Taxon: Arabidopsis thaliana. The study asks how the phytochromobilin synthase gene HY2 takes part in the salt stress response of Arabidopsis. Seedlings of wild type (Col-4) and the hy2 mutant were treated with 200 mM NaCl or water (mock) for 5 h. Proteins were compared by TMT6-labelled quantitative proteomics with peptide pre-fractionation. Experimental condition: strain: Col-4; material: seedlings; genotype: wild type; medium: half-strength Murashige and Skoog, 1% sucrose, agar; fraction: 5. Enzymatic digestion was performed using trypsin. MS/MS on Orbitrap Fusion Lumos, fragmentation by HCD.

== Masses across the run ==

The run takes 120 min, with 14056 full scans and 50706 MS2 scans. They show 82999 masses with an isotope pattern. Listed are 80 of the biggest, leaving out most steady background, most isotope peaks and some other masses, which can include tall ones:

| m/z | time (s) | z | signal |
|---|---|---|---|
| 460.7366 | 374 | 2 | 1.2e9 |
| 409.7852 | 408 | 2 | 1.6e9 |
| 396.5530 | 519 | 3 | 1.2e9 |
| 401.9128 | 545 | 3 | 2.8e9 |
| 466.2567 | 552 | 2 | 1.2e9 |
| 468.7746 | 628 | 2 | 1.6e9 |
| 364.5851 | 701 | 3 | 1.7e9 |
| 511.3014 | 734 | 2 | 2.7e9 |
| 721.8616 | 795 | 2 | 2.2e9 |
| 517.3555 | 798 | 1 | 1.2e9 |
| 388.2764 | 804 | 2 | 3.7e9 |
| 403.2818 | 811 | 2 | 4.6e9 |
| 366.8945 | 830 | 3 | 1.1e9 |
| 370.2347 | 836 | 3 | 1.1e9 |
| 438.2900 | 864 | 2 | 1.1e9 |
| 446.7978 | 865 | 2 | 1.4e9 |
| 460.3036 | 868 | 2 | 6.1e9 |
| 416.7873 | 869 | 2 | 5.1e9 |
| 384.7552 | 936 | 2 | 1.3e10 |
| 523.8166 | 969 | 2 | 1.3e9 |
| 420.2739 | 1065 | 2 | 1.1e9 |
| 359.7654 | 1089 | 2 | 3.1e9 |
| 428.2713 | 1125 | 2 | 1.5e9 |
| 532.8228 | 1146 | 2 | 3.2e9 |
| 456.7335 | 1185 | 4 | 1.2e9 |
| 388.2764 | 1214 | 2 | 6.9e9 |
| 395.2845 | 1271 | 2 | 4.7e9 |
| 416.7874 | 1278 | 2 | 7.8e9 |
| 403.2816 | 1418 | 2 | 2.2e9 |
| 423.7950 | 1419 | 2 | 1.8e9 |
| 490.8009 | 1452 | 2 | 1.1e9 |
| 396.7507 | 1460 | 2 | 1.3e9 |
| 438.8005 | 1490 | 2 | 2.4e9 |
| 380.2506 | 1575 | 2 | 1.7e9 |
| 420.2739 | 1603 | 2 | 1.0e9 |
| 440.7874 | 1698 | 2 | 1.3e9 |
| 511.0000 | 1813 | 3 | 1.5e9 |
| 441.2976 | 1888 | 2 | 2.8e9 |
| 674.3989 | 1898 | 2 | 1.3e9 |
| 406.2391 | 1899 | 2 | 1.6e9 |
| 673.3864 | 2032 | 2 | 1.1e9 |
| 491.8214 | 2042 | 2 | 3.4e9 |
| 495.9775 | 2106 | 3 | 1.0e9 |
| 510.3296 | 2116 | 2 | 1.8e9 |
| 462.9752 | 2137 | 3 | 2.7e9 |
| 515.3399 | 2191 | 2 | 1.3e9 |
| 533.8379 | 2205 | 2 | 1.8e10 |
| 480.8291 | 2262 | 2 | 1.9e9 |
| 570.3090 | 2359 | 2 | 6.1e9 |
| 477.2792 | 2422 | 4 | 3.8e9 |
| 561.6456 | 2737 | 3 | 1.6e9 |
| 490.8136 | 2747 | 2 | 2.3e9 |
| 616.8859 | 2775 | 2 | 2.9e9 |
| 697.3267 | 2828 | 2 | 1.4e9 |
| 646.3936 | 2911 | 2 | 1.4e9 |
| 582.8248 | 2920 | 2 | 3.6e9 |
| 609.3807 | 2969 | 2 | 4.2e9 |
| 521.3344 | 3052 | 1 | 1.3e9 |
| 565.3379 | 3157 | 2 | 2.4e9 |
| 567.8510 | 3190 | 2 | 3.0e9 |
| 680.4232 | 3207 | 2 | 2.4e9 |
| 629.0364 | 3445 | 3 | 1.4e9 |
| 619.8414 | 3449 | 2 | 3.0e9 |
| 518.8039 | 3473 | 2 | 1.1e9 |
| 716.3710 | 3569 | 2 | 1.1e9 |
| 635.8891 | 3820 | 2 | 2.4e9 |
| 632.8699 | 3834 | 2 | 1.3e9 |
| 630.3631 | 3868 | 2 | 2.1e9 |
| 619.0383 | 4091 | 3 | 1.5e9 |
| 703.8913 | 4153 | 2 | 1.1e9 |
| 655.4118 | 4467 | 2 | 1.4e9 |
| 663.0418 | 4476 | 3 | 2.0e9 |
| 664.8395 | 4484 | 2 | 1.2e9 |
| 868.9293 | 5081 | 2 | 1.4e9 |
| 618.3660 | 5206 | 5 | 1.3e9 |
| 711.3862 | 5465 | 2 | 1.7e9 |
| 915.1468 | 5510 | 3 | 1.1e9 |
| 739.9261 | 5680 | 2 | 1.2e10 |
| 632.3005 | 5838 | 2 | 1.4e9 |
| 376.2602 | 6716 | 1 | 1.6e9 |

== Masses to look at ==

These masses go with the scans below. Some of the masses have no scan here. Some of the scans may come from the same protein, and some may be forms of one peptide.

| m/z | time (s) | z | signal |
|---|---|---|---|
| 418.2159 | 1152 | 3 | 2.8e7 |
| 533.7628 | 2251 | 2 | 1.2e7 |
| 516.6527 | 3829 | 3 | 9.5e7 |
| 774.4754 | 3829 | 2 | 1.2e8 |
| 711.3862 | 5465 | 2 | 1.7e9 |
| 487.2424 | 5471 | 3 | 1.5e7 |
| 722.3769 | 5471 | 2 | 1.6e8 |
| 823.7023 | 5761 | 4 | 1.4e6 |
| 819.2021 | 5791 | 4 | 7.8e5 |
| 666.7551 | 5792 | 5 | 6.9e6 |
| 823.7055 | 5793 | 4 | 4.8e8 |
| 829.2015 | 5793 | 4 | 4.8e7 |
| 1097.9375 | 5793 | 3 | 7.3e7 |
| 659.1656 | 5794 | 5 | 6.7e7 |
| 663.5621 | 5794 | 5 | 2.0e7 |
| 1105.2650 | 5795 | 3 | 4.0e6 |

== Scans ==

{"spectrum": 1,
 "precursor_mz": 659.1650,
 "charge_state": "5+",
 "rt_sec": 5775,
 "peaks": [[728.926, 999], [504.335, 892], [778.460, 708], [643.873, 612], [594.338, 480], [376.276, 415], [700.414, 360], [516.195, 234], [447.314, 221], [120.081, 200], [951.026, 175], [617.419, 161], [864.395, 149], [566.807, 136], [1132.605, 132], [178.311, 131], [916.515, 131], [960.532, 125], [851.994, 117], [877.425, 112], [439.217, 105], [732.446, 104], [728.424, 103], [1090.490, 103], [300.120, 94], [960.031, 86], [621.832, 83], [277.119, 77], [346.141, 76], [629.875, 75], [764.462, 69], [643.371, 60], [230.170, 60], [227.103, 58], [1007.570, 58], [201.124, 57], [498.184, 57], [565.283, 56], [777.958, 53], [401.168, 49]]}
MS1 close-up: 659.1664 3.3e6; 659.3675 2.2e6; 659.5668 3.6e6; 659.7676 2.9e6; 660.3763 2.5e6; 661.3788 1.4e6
Peaks accounted for:
376.28 y1
447.31 y2
504.34 y3
617.42 y4
732.45 y5
1132.61 y9
566.81 y9^2
594.34 b7^2
643.87 b8^2
700.41 b9^2
728.93 b10^2
778.46 b11^2
851.99 b12^2
916.52 b13^2
960.03 b14^2
621.83 y10-H2O^2
951.03 b14-H2O^2
1007.57 b15-H2O^2
201.12 SL internal
227.10 PE internal
277.12 FE internal
300.12 PSD internal
401.17 PSDT internal
516.20 PSDTD internal
120.08 F immonium
230.17 cleaved tag
960.53 b14^2 M+1
Hits:
1. (tmt)-SK(tmt)PETGEVIGVFESLQPSDTDLGAK(tmt) 99%
Protein: Oxygen-evolving enhancer protein 1-1, chloroplastic (PSBO1, P23321) (or a close relative)

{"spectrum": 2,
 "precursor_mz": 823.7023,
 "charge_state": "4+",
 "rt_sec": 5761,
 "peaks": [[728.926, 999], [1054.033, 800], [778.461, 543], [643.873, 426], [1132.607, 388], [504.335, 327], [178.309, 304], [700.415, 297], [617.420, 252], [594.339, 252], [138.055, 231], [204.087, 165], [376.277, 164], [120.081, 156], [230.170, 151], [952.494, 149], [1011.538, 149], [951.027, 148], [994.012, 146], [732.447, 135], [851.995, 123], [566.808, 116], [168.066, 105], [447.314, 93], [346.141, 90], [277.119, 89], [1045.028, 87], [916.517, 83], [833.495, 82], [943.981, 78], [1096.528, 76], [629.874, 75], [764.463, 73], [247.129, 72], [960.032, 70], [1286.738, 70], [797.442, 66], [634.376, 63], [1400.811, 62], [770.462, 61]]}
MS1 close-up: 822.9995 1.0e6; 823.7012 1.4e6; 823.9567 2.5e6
Same neutral mass as scan 1, in a different charge state and at about the same time. Shared peaks include scan 1's b14^2, y1, y2, y3, y4, y5, y9 and y9^2.
Peaks accounted for:
376.28 y1
447.31 y2
504.34 y3
617.42 y4
732.45 y5
833.50 y6
1132.61 y9
566.81 y9^2
594.34 b7^2
1286.74 b8
643.87 b8^2
700.42 b9^2
728.93 b10^2
778.46 b11^2
852.00 b12^2
916.52 b13^2
960.03 b14^2
951.03 b14-H2O^2
277.12 FE internal
120.08 F immonium
230.17 cleaved tag
Hits:
1. (tmt)-SK(tmt)PETGEVIGVFESLQPSDTDLGAK(tmt) 99%
Protein: Oxygen-evolving enhancer protein 1-1, chloroplastic (PSBO1, P23321) (or a close relative)

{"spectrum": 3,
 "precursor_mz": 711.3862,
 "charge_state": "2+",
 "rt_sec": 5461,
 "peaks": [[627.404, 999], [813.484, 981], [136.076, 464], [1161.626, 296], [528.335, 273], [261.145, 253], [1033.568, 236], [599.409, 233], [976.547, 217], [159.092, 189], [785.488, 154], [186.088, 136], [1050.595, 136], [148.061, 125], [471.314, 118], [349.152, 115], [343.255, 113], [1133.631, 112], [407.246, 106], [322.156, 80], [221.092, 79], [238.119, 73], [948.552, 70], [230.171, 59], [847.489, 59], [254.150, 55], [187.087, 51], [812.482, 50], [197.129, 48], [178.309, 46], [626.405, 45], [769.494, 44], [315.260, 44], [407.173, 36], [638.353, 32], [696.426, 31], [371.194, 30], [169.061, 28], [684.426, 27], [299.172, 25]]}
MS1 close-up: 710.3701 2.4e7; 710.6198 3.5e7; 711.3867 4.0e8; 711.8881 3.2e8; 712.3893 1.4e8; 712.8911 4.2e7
Peaks accounted for:
148.06 y1
261.15 y2
343.26 b1
471.31 b2
528.34 b3
627.40 b4
813.48 b5
976.55 b6
1033.57 b7
1161.63 b8
371.19 y3-H2O
315.26 a1
599.41 a4
785.49 a5
948.55 a6
1133.63 a8
186.09 QG internal
221.09 YG internal
299.17 GQL internal
349.15 YGQ internal
407.17 WYG internal
136.08 Y immonium
159.09 W immonium
230.17 cleaved tag
Hits:
1. (tmt)-IQGVWYGQLE 50%
2. (tmt)-IQGVWYGQIE 50%
The I/L forms fit the peaks equally well.
Protein: Oxygen-evolving enhancer protein 1-1, chloroplastic (PSBO1, P23321) (or a close relative)

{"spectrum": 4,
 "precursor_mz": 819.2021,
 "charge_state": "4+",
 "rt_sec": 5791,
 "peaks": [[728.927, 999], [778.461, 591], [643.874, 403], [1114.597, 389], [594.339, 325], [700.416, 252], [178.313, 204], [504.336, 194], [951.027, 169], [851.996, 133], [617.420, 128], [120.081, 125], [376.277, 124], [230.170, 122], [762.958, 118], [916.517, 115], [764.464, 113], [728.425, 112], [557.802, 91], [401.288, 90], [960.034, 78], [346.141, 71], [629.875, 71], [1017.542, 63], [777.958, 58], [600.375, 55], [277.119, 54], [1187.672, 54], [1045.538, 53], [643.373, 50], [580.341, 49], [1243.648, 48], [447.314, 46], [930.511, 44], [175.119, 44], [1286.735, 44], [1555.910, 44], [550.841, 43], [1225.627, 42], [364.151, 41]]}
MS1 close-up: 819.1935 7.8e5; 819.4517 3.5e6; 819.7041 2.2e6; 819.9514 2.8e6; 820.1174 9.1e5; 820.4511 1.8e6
Peaks accounted for:
376.28 y1
447.31 y2
504.34 y3
617.42 y4
930.51 y7
1017.54 y8
1114.60 y9
557.80 y9^2
1187.67 b7
594.34 b7^2
1286.74 b8
643.87 b8^2
700.42 b9^2
728.93 b10^2
1555.91 b11
778.46 b11^2
852.00 b12^2
916.52 b13^2
960.03 b14^2
1225.63 y10-NH3
951.03 b14-H2O^2
277.12 FE internal
346.14 FES-H2O internal
364.15 FES internal
120.08 F immonium
230.17 cleaved tag
Hits:
1. (tmt)-SK(tmt)PETGEVIGVFESLQPSDTD(-h2o)LGAK(tmt) 35%
2. (tmt)-SK(tmt)PETGEVIGVFESLQPSD(-h2o)TDLGAK(tmt) 35%
3. (tmt)-SK(tmt)PETGEVIGVFESLQPSDT(-h2o)DLGAK(tmt) 15%
The doubt is over which residue is modified.
Protein: Oxygen-evolving enhancer protein 1-1, chloroplastic (PSBO1, P23321) (or a close relative)

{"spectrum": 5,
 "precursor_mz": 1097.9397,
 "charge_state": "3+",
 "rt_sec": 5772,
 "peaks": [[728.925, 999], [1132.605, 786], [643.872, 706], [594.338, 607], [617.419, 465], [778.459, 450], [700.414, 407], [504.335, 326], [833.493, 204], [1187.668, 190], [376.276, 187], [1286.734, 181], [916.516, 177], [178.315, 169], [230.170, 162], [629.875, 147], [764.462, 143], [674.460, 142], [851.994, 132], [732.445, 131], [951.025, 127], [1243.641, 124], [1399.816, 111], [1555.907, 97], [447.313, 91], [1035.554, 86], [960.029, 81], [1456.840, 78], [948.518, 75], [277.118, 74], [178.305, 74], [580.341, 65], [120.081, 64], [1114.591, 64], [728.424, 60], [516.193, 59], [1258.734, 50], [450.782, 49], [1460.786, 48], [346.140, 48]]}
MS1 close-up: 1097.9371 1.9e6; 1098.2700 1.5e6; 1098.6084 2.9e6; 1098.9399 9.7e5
Same neutral mass as scan 1, at another charge and at about the same time. The peaks in common include that scan's b13^2, b14^2, y1, y2, y3, y4, y5 and y9.
Peaks accounted for:
376.28 y1
447.31 y2
504.34 y3
617.42 y4
732.45 y5
833.49 y6
948.52 y7
1035.55 y8
1132.61 y9
1460.79 y12
674.46 b2
450.78 b4^2
1187.67 b7
594.34 b7^2
1286.73 b8
643.87 b8^2
1399.82 b9
700.41 b9^2
1456.84 b10
728.93 b10^2
1555.91 b11
778.46 b11^2
851.99 b12^2
916.52 b13^2
960.03 b14^2
1114.59 y9-H2O
1243.64 y10-NH3
951.03 b14-H2O^2
1258.73 a8
277.12 FE internal
516.19 PSDTD internal
120.08 F immonium
230.17 cleaved tag
Hits:
1. (tmt)-SK(tmt)PETGEVIGVFESLQPSDTDLGAK(tmt) 99%
Protein: Oxygen-evolving enhancer protein 1-1, chloroplastic (PSBO1, P23321) (or a close relative)

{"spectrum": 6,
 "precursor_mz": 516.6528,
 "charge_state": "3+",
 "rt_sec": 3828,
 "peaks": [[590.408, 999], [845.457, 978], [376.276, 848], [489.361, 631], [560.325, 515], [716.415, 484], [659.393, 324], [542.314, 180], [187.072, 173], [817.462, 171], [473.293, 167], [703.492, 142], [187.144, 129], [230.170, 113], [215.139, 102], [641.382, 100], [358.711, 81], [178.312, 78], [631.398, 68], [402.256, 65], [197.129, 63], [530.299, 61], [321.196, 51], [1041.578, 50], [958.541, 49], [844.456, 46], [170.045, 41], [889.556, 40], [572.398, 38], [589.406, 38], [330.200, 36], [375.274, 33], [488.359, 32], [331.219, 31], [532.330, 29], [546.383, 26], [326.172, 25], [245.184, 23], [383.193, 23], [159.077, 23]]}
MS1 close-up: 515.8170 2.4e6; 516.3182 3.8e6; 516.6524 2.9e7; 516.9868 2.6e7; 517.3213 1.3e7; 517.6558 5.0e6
Peaks accounted for:
376.28 y1
489.36 y2
245.18 y2^2
590.41 y3
703.49 y4
889.56 y6
331.22 b1
402.26 b2
473.29 b3
560.33 b4
659.39 b5
716.42 b6
845.46 b7
958.54 b8
572.40 y3-H2O
542.31 b4-H2O
641.38 b5-H2O
1041.58 b9-H2O
532.33 a4
631.40 a5
817.46 a7
159.08 AS internal
187.07 GE internal
187.14 IT-CO internal
197.13 IT-H2O internal
215.14 IT internal
230.17 cleaved tag
Hits:
1. (tmt)-TAASVGEITLK(tmt) 99%
Protein: Oxygen-evolving enhancer protein 1-1, chloroplastic (PSBO1, P23321) (or a close relative)

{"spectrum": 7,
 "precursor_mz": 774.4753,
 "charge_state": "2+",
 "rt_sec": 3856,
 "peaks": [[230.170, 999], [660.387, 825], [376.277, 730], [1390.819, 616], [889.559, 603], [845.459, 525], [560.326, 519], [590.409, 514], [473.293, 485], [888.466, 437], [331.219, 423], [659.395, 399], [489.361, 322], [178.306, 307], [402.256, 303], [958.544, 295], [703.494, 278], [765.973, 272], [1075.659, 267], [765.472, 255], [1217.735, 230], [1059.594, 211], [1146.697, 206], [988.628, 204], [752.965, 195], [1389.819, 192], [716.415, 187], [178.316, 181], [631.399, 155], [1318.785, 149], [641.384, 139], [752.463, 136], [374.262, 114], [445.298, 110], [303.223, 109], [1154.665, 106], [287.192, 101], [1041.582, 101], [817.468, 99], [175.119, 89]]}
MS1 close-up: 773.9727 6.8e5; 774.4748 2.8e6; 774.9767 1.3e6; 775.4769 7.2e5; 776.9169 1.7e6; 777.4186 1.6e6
The same neutral mass as scan 6, in a different charge state and at about the same time. Shared peaks include scan 6's b6, b7, b8, y1, y2, y3, y4 and y6.
Peaks accounted for:
376.28 y1
489.36 y2
590.41 y3
703.49 y4
889.56 y6
988.63 y7
1075.66 y8
1146.70 y9
1217.74 y10
331.22 b1
402.26 b2
473.29 b3
560.33 b4
659.40 b5
716.42 b6
845.46 b7
958.54 b8
1059.59 b9
641.38 b5-H2O
1041.58 b9-H2O
1154.67 b10-H2O
303.22 a1
374.26 a2
445.30 a3
631.40 a5
817.47 a7
765.47 prec-H2O^2
230.17 cleaved tag
765.97 prec-H2O^2 M+1
Hits:
1. (tmt)-TAASVGEITLK(tmt) 99%
Protein: Oxygen-evolving enhancer protein 1-1, chloroplastic (PSBO1, P23321) (or a close relative)

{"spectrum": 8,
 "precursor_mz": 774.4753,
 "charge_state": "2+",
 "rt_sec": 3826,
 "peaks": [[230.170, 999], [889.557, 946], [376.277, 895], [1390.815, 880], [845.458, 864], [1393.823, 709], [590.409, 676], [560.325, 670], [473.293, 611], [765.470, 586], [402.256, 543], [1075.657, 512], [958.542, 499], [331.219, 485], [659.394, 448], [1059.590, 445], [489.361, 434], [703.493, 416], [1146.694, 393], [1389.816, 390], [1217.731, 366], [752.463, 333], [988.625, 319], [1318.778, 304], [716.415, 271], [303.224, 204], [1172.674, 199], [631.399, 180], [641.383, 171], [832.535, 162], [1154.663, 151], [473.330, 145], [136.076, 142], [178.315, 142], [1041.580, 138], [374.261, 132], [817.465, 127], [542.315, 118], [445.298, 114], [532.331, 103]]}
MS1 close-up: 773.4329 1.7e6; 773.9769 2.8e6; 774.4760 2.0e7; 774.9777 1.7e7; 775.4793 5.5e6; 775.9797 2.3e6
Same precursor as scan 7. Recurring here: scan 7's y2, y3, y4, y6, y7, y8, y9 and y10.
Peaks accounted for:
376.28 y1
489.36 y2
590.41 y3
703.49 y4
832.54 y5
889.56 y6
988.63 y7
1075.66 y8
1146.69 y9
1217.73 y10
331.22 b1
402.26 b2
473.29 b3
560.33 b4
659.39 b5
716.42 b6
845.46 b7
958.54 b8
1059.59 b9
1172.67 b10
542.32 b4-H2O
641.38 b5-H2O
1041.58 b9-H2O
1154.66 b10-H2O
303.22 a1
374.26 a2
445.30 a3
532.33 a4
631.40 a5
817.47 a7
765.47 prec-H2O^2
230.17 cleaved tag
Hits:
1. (tmt)-TAASVGEITLK(tmt) 99%
Protein: Oxygen-evolving enhancer protein 1-1, chloroplastic (PSBO1, P23321) (or a close relative)

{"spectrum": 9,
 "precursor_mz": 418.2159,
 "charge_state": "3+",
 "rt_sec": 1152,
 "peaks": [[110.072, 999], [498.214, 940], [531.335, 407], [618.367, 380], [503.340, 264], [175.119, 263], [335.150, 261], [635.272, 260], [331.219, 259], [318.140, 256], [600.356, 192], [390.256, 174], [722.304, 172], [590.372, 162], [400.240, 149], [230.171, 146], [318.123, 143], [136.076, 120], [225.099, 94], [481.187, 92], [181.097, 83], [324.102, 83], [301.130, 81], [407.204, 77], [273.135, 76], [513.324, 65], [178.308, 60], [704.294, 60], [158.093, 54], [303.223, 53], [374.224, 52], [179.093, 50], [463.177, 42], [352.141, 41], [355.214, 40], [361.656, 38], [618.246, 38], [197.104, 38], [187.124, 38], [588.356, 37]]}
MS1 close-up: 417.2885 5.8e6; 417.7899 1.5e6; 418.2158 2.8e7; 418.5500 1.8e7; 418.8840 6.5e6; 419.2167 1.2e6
Peaks accounted for: no ion series assigned
Hits: unknown

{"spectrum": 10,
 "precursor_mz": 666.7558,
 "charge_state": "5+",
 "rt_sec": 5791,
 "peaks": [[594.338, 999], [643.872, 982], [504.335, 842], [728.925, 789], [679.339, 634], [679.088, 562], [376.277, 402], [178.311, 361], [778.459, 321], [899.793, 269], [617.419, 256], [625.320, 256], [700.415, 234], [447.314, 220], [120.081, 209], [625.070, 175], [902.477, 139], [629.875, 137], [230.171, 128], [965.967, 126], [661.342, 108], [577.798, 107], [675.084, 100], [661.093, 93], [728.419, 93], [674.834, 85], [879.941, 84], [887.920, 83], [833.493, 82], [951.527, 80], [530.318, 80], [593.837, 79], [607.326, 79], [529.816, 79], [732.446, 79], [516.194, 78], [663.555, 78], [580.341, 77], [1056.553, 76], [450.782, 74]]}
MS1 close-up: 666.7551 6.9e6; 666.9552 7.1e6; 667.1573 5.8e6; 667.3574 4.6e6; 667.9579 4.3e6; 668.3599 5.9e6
Against scan 5, the neutral mass is about 37.95 Da heavier. The peaks in common include scan 5's b10^2, b11^2, y1, y2, y3, y4, y5 and y6.
Peaks accounted for:
376.28 y1
447.31 y2
504.34 y3
617.42 y4
732.45 y5
833.49 y6
887.92 y14^2
965.97 y16^2
450.78 b4^2
529.82 b6^2
594.34 b7^2
643.87 b8^2
700.42 b9^2
728.93 b10^2
778.46 b11^2
120.08 F immonium
230.17 cleaved tag
530.32 b6^2 M+1
Hits:
1. (tmt)-SK(tmt)PETGEVIGVFESLQPSDTDLGAK(tmt), carrying a calcium ion in place of two protons (+37.947 Da) at an undetermined site 90%
Protein: Oxygen-evolving enhancer protein 1-1, chloroplastic (PSBO1, P23321) (or a close relative)

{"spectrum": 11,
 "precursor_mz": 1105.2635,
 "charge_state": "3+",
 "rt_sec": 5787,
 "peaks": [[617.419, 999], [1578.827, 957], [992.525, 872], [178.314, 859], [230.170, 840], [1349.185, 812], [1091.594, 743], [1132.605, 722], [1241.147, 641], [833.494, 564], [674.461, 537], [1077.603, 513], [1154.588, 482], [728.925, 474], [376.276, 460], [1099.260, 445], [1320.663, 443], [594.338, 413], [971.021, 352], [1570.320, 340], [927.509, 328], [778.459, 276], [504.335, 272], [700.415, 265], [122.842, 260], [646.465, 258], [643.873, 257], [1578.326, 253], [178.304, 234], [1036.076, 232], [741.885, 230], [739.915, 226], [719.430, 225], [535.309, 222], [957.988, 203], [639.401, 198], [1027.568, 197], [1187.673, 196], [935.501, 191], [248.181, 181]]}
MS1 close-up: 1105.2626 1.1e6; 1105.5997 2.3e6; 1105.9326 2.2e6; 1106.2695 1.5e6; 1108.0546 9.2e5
Against scan 5, this peptide measures about 21.97 Da heavier. Shared peaks include scan 5's b9^2, b10^2, b11^2, y1, y3, y4, y6 and y9. Shifted by that mass, divided by the ion's charge: scan 5's b13^2 to 927.51, b14^2 to 971.02.
Peaks accounted for:
376.28 y1
504.34 y3
617.42 y4
833.49 y6
1132.61 y9
957.99 y16^2
1320.66 y23^2
674.46 b2
1187.67 b7
594.34 b7^2
643.87 b8^2
700.42 b9^2
728.93 b10^2
778.46 b11^2
927.51 b13^2
971.02 b14^2
1027.57 b15^2
1091.59 b16^2
1241.15 b19^2
1349.19 b21^2
646.47 a2
1099.26 prec-H2O^3
230.17 cleaved tag
Hits:
1. (tmt)-SK(tmt)PETGEVIGVFESLQPSDTDLGAK(tmt) with a sodium ion in place of a proton (+21.982 Da); the site is not settled 90%
Protein: Oxygen-evolving enhancer protein 1-1, chloroplastic (PSBO1, P23321) (or a close relative)

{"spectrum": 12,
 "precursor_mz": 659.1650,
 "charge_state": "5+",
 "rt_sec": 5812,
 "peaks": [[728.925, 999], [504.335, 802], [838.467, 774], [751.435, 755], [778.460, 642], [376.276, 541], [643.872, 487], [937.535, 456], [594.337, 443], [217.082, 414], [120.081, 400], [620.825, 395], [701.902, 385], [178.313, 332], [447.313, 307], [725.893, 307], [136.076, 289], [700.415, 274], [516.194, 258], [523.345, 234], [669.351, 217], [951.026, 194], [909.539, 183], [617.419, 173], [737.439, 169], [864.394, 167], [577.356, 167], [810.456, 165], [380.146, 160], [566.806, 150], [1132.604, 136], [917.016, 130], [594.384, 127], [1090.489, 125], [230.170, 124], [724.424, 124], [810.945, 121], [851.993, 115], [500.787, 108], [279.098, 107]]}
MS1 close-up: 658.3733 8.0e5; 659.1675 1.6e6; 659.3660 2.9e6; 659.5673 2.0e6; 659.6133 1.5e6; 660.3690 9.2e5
Same precursor as scan 1. Recurring here: scan 1's b11^2, b12^2, y1, y2, y3, y4, y9 and y9^2.
Peaks accounted for:
376.28 y1
447.31 y2
504.34 y3
617.42 y4
1132.60 y9
566.81 y9^2
594.34 b7^2
643.87 b8^2
700.42 b9^2
728.93 b10^2
778.46 b11^2
851.99 b12^2
951.03 b14-H2O^2
217.08 ES internal
516.19 PSDTD internal
120.08 F immonium
230.17 cleaved tag
Hits:
1. (tmt)-SK(tmt)PETGEVIGVFESLQPSDTDLGAK(tmt) 90%
Protein: Oxygen-evolving enhancer protein 1-1, chloroplastic (PSBO1, P23321) (or a close relative)

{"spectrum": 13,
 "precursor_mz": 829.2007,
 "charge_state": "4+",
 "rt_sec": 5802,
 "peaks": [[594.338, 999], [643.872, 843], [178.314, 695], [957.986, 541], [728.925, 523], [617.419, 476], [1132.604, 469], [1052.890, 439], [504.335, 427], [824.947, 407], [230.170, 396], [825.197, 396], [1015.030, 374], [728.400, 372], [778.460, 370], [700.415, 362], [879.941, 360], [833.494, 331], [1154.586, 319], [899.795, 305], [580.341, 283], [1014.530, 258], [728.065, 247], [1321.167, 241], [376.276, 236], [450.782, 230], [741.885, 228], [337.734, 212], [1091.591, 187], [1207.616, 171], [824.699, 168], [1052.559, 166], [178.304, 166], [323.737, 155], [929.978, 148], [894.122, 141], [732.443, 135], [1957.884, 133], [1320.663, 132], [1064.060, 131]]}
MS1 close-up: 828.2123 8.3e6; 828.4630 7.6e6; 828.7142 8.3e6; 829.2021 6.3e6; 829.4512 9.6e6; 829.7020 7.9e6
Same neutral mass as scan 11, at another charge and at about the same time. A modification may sit on another residue here, which would move the fragments between the two sites. The peaks in common include scan 11's b10^2, b11^2, y1, y3, y4, y6, y16^2 and y23^2.
Peaks accounted for:
376.28 y1
504.34 y3
617.42 y4
732.44 y5
833.49 y6
1154.59 y9
741.89 y12^2
879.94 y14^2
957.99 y16^2
1014.53 y17^2
1064.06 y18^2
1207.62 y21^2
1320.66 y23^2
337.73 b2^2
450.78 b4^2
594.34 b7^2
643.87 b8^2
700.42 b9^2
728.93 b10^2
778.46 b11^2
824.70 prec-H2O^4
824.95 prec-NH3^4
230.17 cleaved tag
825.20 prec-NH3^4 M+1
1015.03 y17^2 M+1
1321.17 y23^2 M+1
Hits:
1. (tmt)-SK(tmt)PETGEVIGVFESLQPSDTDLGAK(tmt) plus a sodium ion in place of a proton (+21.982 Da), site not determined 90%
Protein: Oxygen-evolving enhancer protein 1-1, chloroplastic (PSBO1, P23321) (or a close relative)

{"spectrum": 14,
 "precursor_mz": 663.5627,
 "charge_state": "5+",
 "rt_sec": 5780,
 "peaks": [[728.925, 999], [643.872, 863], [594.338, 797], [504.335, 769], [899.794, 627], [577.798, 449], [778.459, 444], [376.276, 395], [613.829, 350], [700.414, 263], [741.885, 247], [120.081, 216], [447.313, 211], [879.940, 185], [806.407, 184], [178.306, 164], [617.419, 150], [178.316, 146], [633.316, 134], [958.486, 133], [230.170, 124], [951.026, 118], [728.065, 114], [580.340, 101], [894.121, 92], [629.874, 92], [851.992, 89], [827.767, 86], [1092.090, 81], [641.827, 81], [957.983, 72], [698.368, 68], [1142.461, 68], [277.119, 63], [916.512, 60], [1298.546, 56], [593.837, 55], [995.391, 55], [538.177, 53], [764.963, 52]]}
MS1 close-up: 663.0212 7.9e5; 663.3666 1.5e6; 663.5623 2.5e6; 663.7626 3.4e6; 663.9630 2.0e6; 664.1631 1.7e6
The same neutral mass as scan 13, at another charge and at about the same time. Shared peaks include that scan's b10^2, b11^2, y1, y3, y4, y12^2, y14^2 and y16^2.
Peaks accounted for:
376.28 y1
447.31 y2
504.34 y3
617.42 y4
577.80 y9^2
641.83 y10^2
698.37 y11^2
741.89 y12^2
806.41 y13^2
879.94 y14^2
957.98 y16^2
594.34 b7^2
643.87 b8^2
700.41 b9^2
728.93 b10^2
778.46 b11^2
851.99 b12^2
916.51 b13^2
633.32 y10-NH3^2
951.03 b14-H2O^2
277.12 FE internal
538.18 PSD(na)TD internal
120.08 F immonium
230.17 cleaved tag
958.49 y16^2 M+1
Hits:
1. (tmt)-SK(tmt)PETGEVIGVFESLQPSDTDLGAK(tmt) plus a sodium ion in place of a proton (+21.982 Da), site not determined 90%
Protein: Oxygen-evolving enhancer protein 1-1, chloroplastic (PSBO1, P23321) (or a close relative)

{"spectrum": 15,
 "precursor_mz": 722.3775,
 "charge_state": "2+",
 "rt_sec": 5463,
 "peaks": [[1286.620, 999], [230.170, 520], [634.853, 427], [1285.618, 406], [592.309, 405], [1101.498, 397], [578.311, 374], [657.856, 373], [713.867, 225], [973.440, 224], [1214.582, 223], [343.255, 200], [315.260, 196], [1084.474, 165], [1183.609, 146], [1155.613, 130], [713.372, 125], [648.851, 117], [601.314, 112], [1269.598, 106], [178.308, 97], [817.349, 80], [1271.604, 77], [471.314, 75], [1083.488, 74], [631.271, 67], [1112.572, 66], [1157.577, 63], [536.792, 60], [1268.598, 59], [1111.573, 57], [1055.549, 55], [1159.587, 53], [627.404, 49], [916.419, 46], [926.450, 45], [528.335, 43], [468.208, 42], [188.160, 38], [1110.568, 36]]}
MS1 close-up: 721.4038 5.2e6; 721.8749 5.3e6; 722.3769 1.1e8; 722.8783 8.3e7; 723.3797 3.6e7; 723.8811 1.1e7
Peaks accounted for: no ion series assigned
Hits: unassigned

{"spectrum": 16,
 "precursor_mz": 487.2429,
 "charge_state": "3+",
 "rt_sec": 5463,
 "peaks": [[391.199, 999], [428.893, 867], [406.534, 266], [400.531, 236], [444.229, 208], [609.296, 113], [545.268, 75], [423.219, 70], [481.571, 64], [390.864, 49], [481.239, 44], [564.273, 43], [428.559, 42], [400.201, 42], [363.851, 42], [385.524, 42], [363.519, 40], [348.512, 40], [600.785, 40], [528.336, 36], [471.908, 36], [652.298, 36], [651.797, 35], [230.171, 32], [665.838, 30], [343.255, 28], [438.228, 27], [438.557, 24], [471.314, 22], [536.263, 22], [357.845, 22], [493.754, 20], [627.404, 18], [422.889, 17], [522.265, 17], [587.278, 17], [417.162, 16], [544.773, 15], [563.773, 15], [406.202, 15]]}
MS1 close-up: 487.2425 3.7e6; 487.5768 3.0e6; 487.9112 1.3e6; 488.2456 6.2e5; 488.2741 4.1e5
Peaks accounted for:
343.26 b1
471.31 b2
528.34 b3
627.40 b4
481.24 prec-H2O^3
481.57 prec-NH3^3
230.17 cleaved tag
Hits:
1. (tmt)-IQGVWYGQLE plus a calcium ion in place of two protons (+37.947 Da), site not determined 10%
2. (tmt)-IQGVWYGQIE + a calcium ion in place of two protons (+37.947 Da) (site open) 10%
The I/L forms fit the peaks equally well.
Protein: Oxygen-evolving enhancer protein 1-1, chloroplastic (PSBO1, P23321) (or a close relative), if the peptide is right

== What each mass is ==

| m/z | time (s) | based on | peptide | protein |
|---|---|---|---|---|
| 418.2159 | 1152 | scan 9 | unknown | - |
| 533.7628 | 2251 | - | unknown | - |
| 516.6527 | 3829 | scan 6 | (tmt)-TAASVGEITLK(tmt) | PSBO1 (or a close relative) |
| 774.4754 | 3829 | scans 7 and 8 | (tmt)-TAASVGEITLK(tmt) | PSBO1 (or a close relative) |
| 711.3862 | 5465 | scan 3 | (tmt)-IQGVWYGQLE (I or L uncertain) | PSBO1 (or a close relative) |
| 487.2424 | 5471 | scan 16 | (tmt)-IQGVWYGQLE with a calcium ion in place of two protons (+37.947 Da) (unlocalised) (only a guess) | PSBO1 (or a close relative), if the peptide is right |
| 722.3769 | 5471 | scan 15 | unknown | - |
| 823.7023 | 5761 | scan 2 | (tmt)-SK(tmt)PETGEVIGVFESLQPSDTDLGAK(tmt) | PSBO1 (or a close relative) |
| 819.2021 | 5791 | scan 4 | (tmt)-SK(tmt)PETGEVIGVFESLQPSDTD(-h2o)LGAK(tmt) (site uncertain) | PSBO1 (or a close relative) |
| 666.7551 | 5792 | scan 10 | (tmt)-SK(tmt)PETGEVIGVFESLQPSDTDLGAK(tmt) and a calcium ion in place of two protons (+37.947 Da), position not fixed by the fragments | PSBO1 (or a close relative) |
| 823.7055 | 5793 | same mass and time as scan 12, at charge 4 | (tmt)-SK(tmt)PETGEVIGVFESLQPSDTDLGAK(tmt) | PSBO1 (or a close relative) |
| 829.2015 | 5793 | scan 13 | (tmt)-SK(tmt)PETGEVIGVFESLQPSDTDLGAK(tmt) with a sodium ion in place of a proton (+21.982 Da); the site is not settled | PSBO1 (or a close relative) |
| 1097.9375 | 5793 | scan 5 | (tmt)-SK(tmt)PETGEVIGVFESLQPSDTDLGAK(tmt) | PSBO1 (or a close relative) |
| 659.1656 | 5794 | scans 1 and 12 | (tmt)-SK(tmt)PETGEVIGVFESLQPSDTDLGAK(tmt) | PSBO1 (or a close relative) |
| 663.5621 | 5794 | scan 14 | (tmt)-SK(tmt)PETGEVIGVFESLQPSDTDLGAK(tmt) and a sodium ion in place of a proton (+21.982 Da), position not fixed by the fragments | PSBO1 (or a close relative) |
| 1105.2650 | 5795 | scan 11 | (tmt)-SK(tmt)PETGEVIGVFESLQPSDTDLGAK(tmt) plus a sodium ion in place of a proton (+21.982 Da), site not determined | PSBO1 (or a close relative) |

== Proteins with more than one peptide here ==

- Scans 1, 2, 3, 4, 5, 6, 7, 8, 10, 11, 12, 13 and 14: 3 peptides of Oxygen-evolving enhancer protein 1-1, chloroplastic (PSBO1, P23321). These scans cover residues 278-288, 292-316 and 323-332 of its 332 residues. Each could also come from a close relative. Scan 16 may belong here too.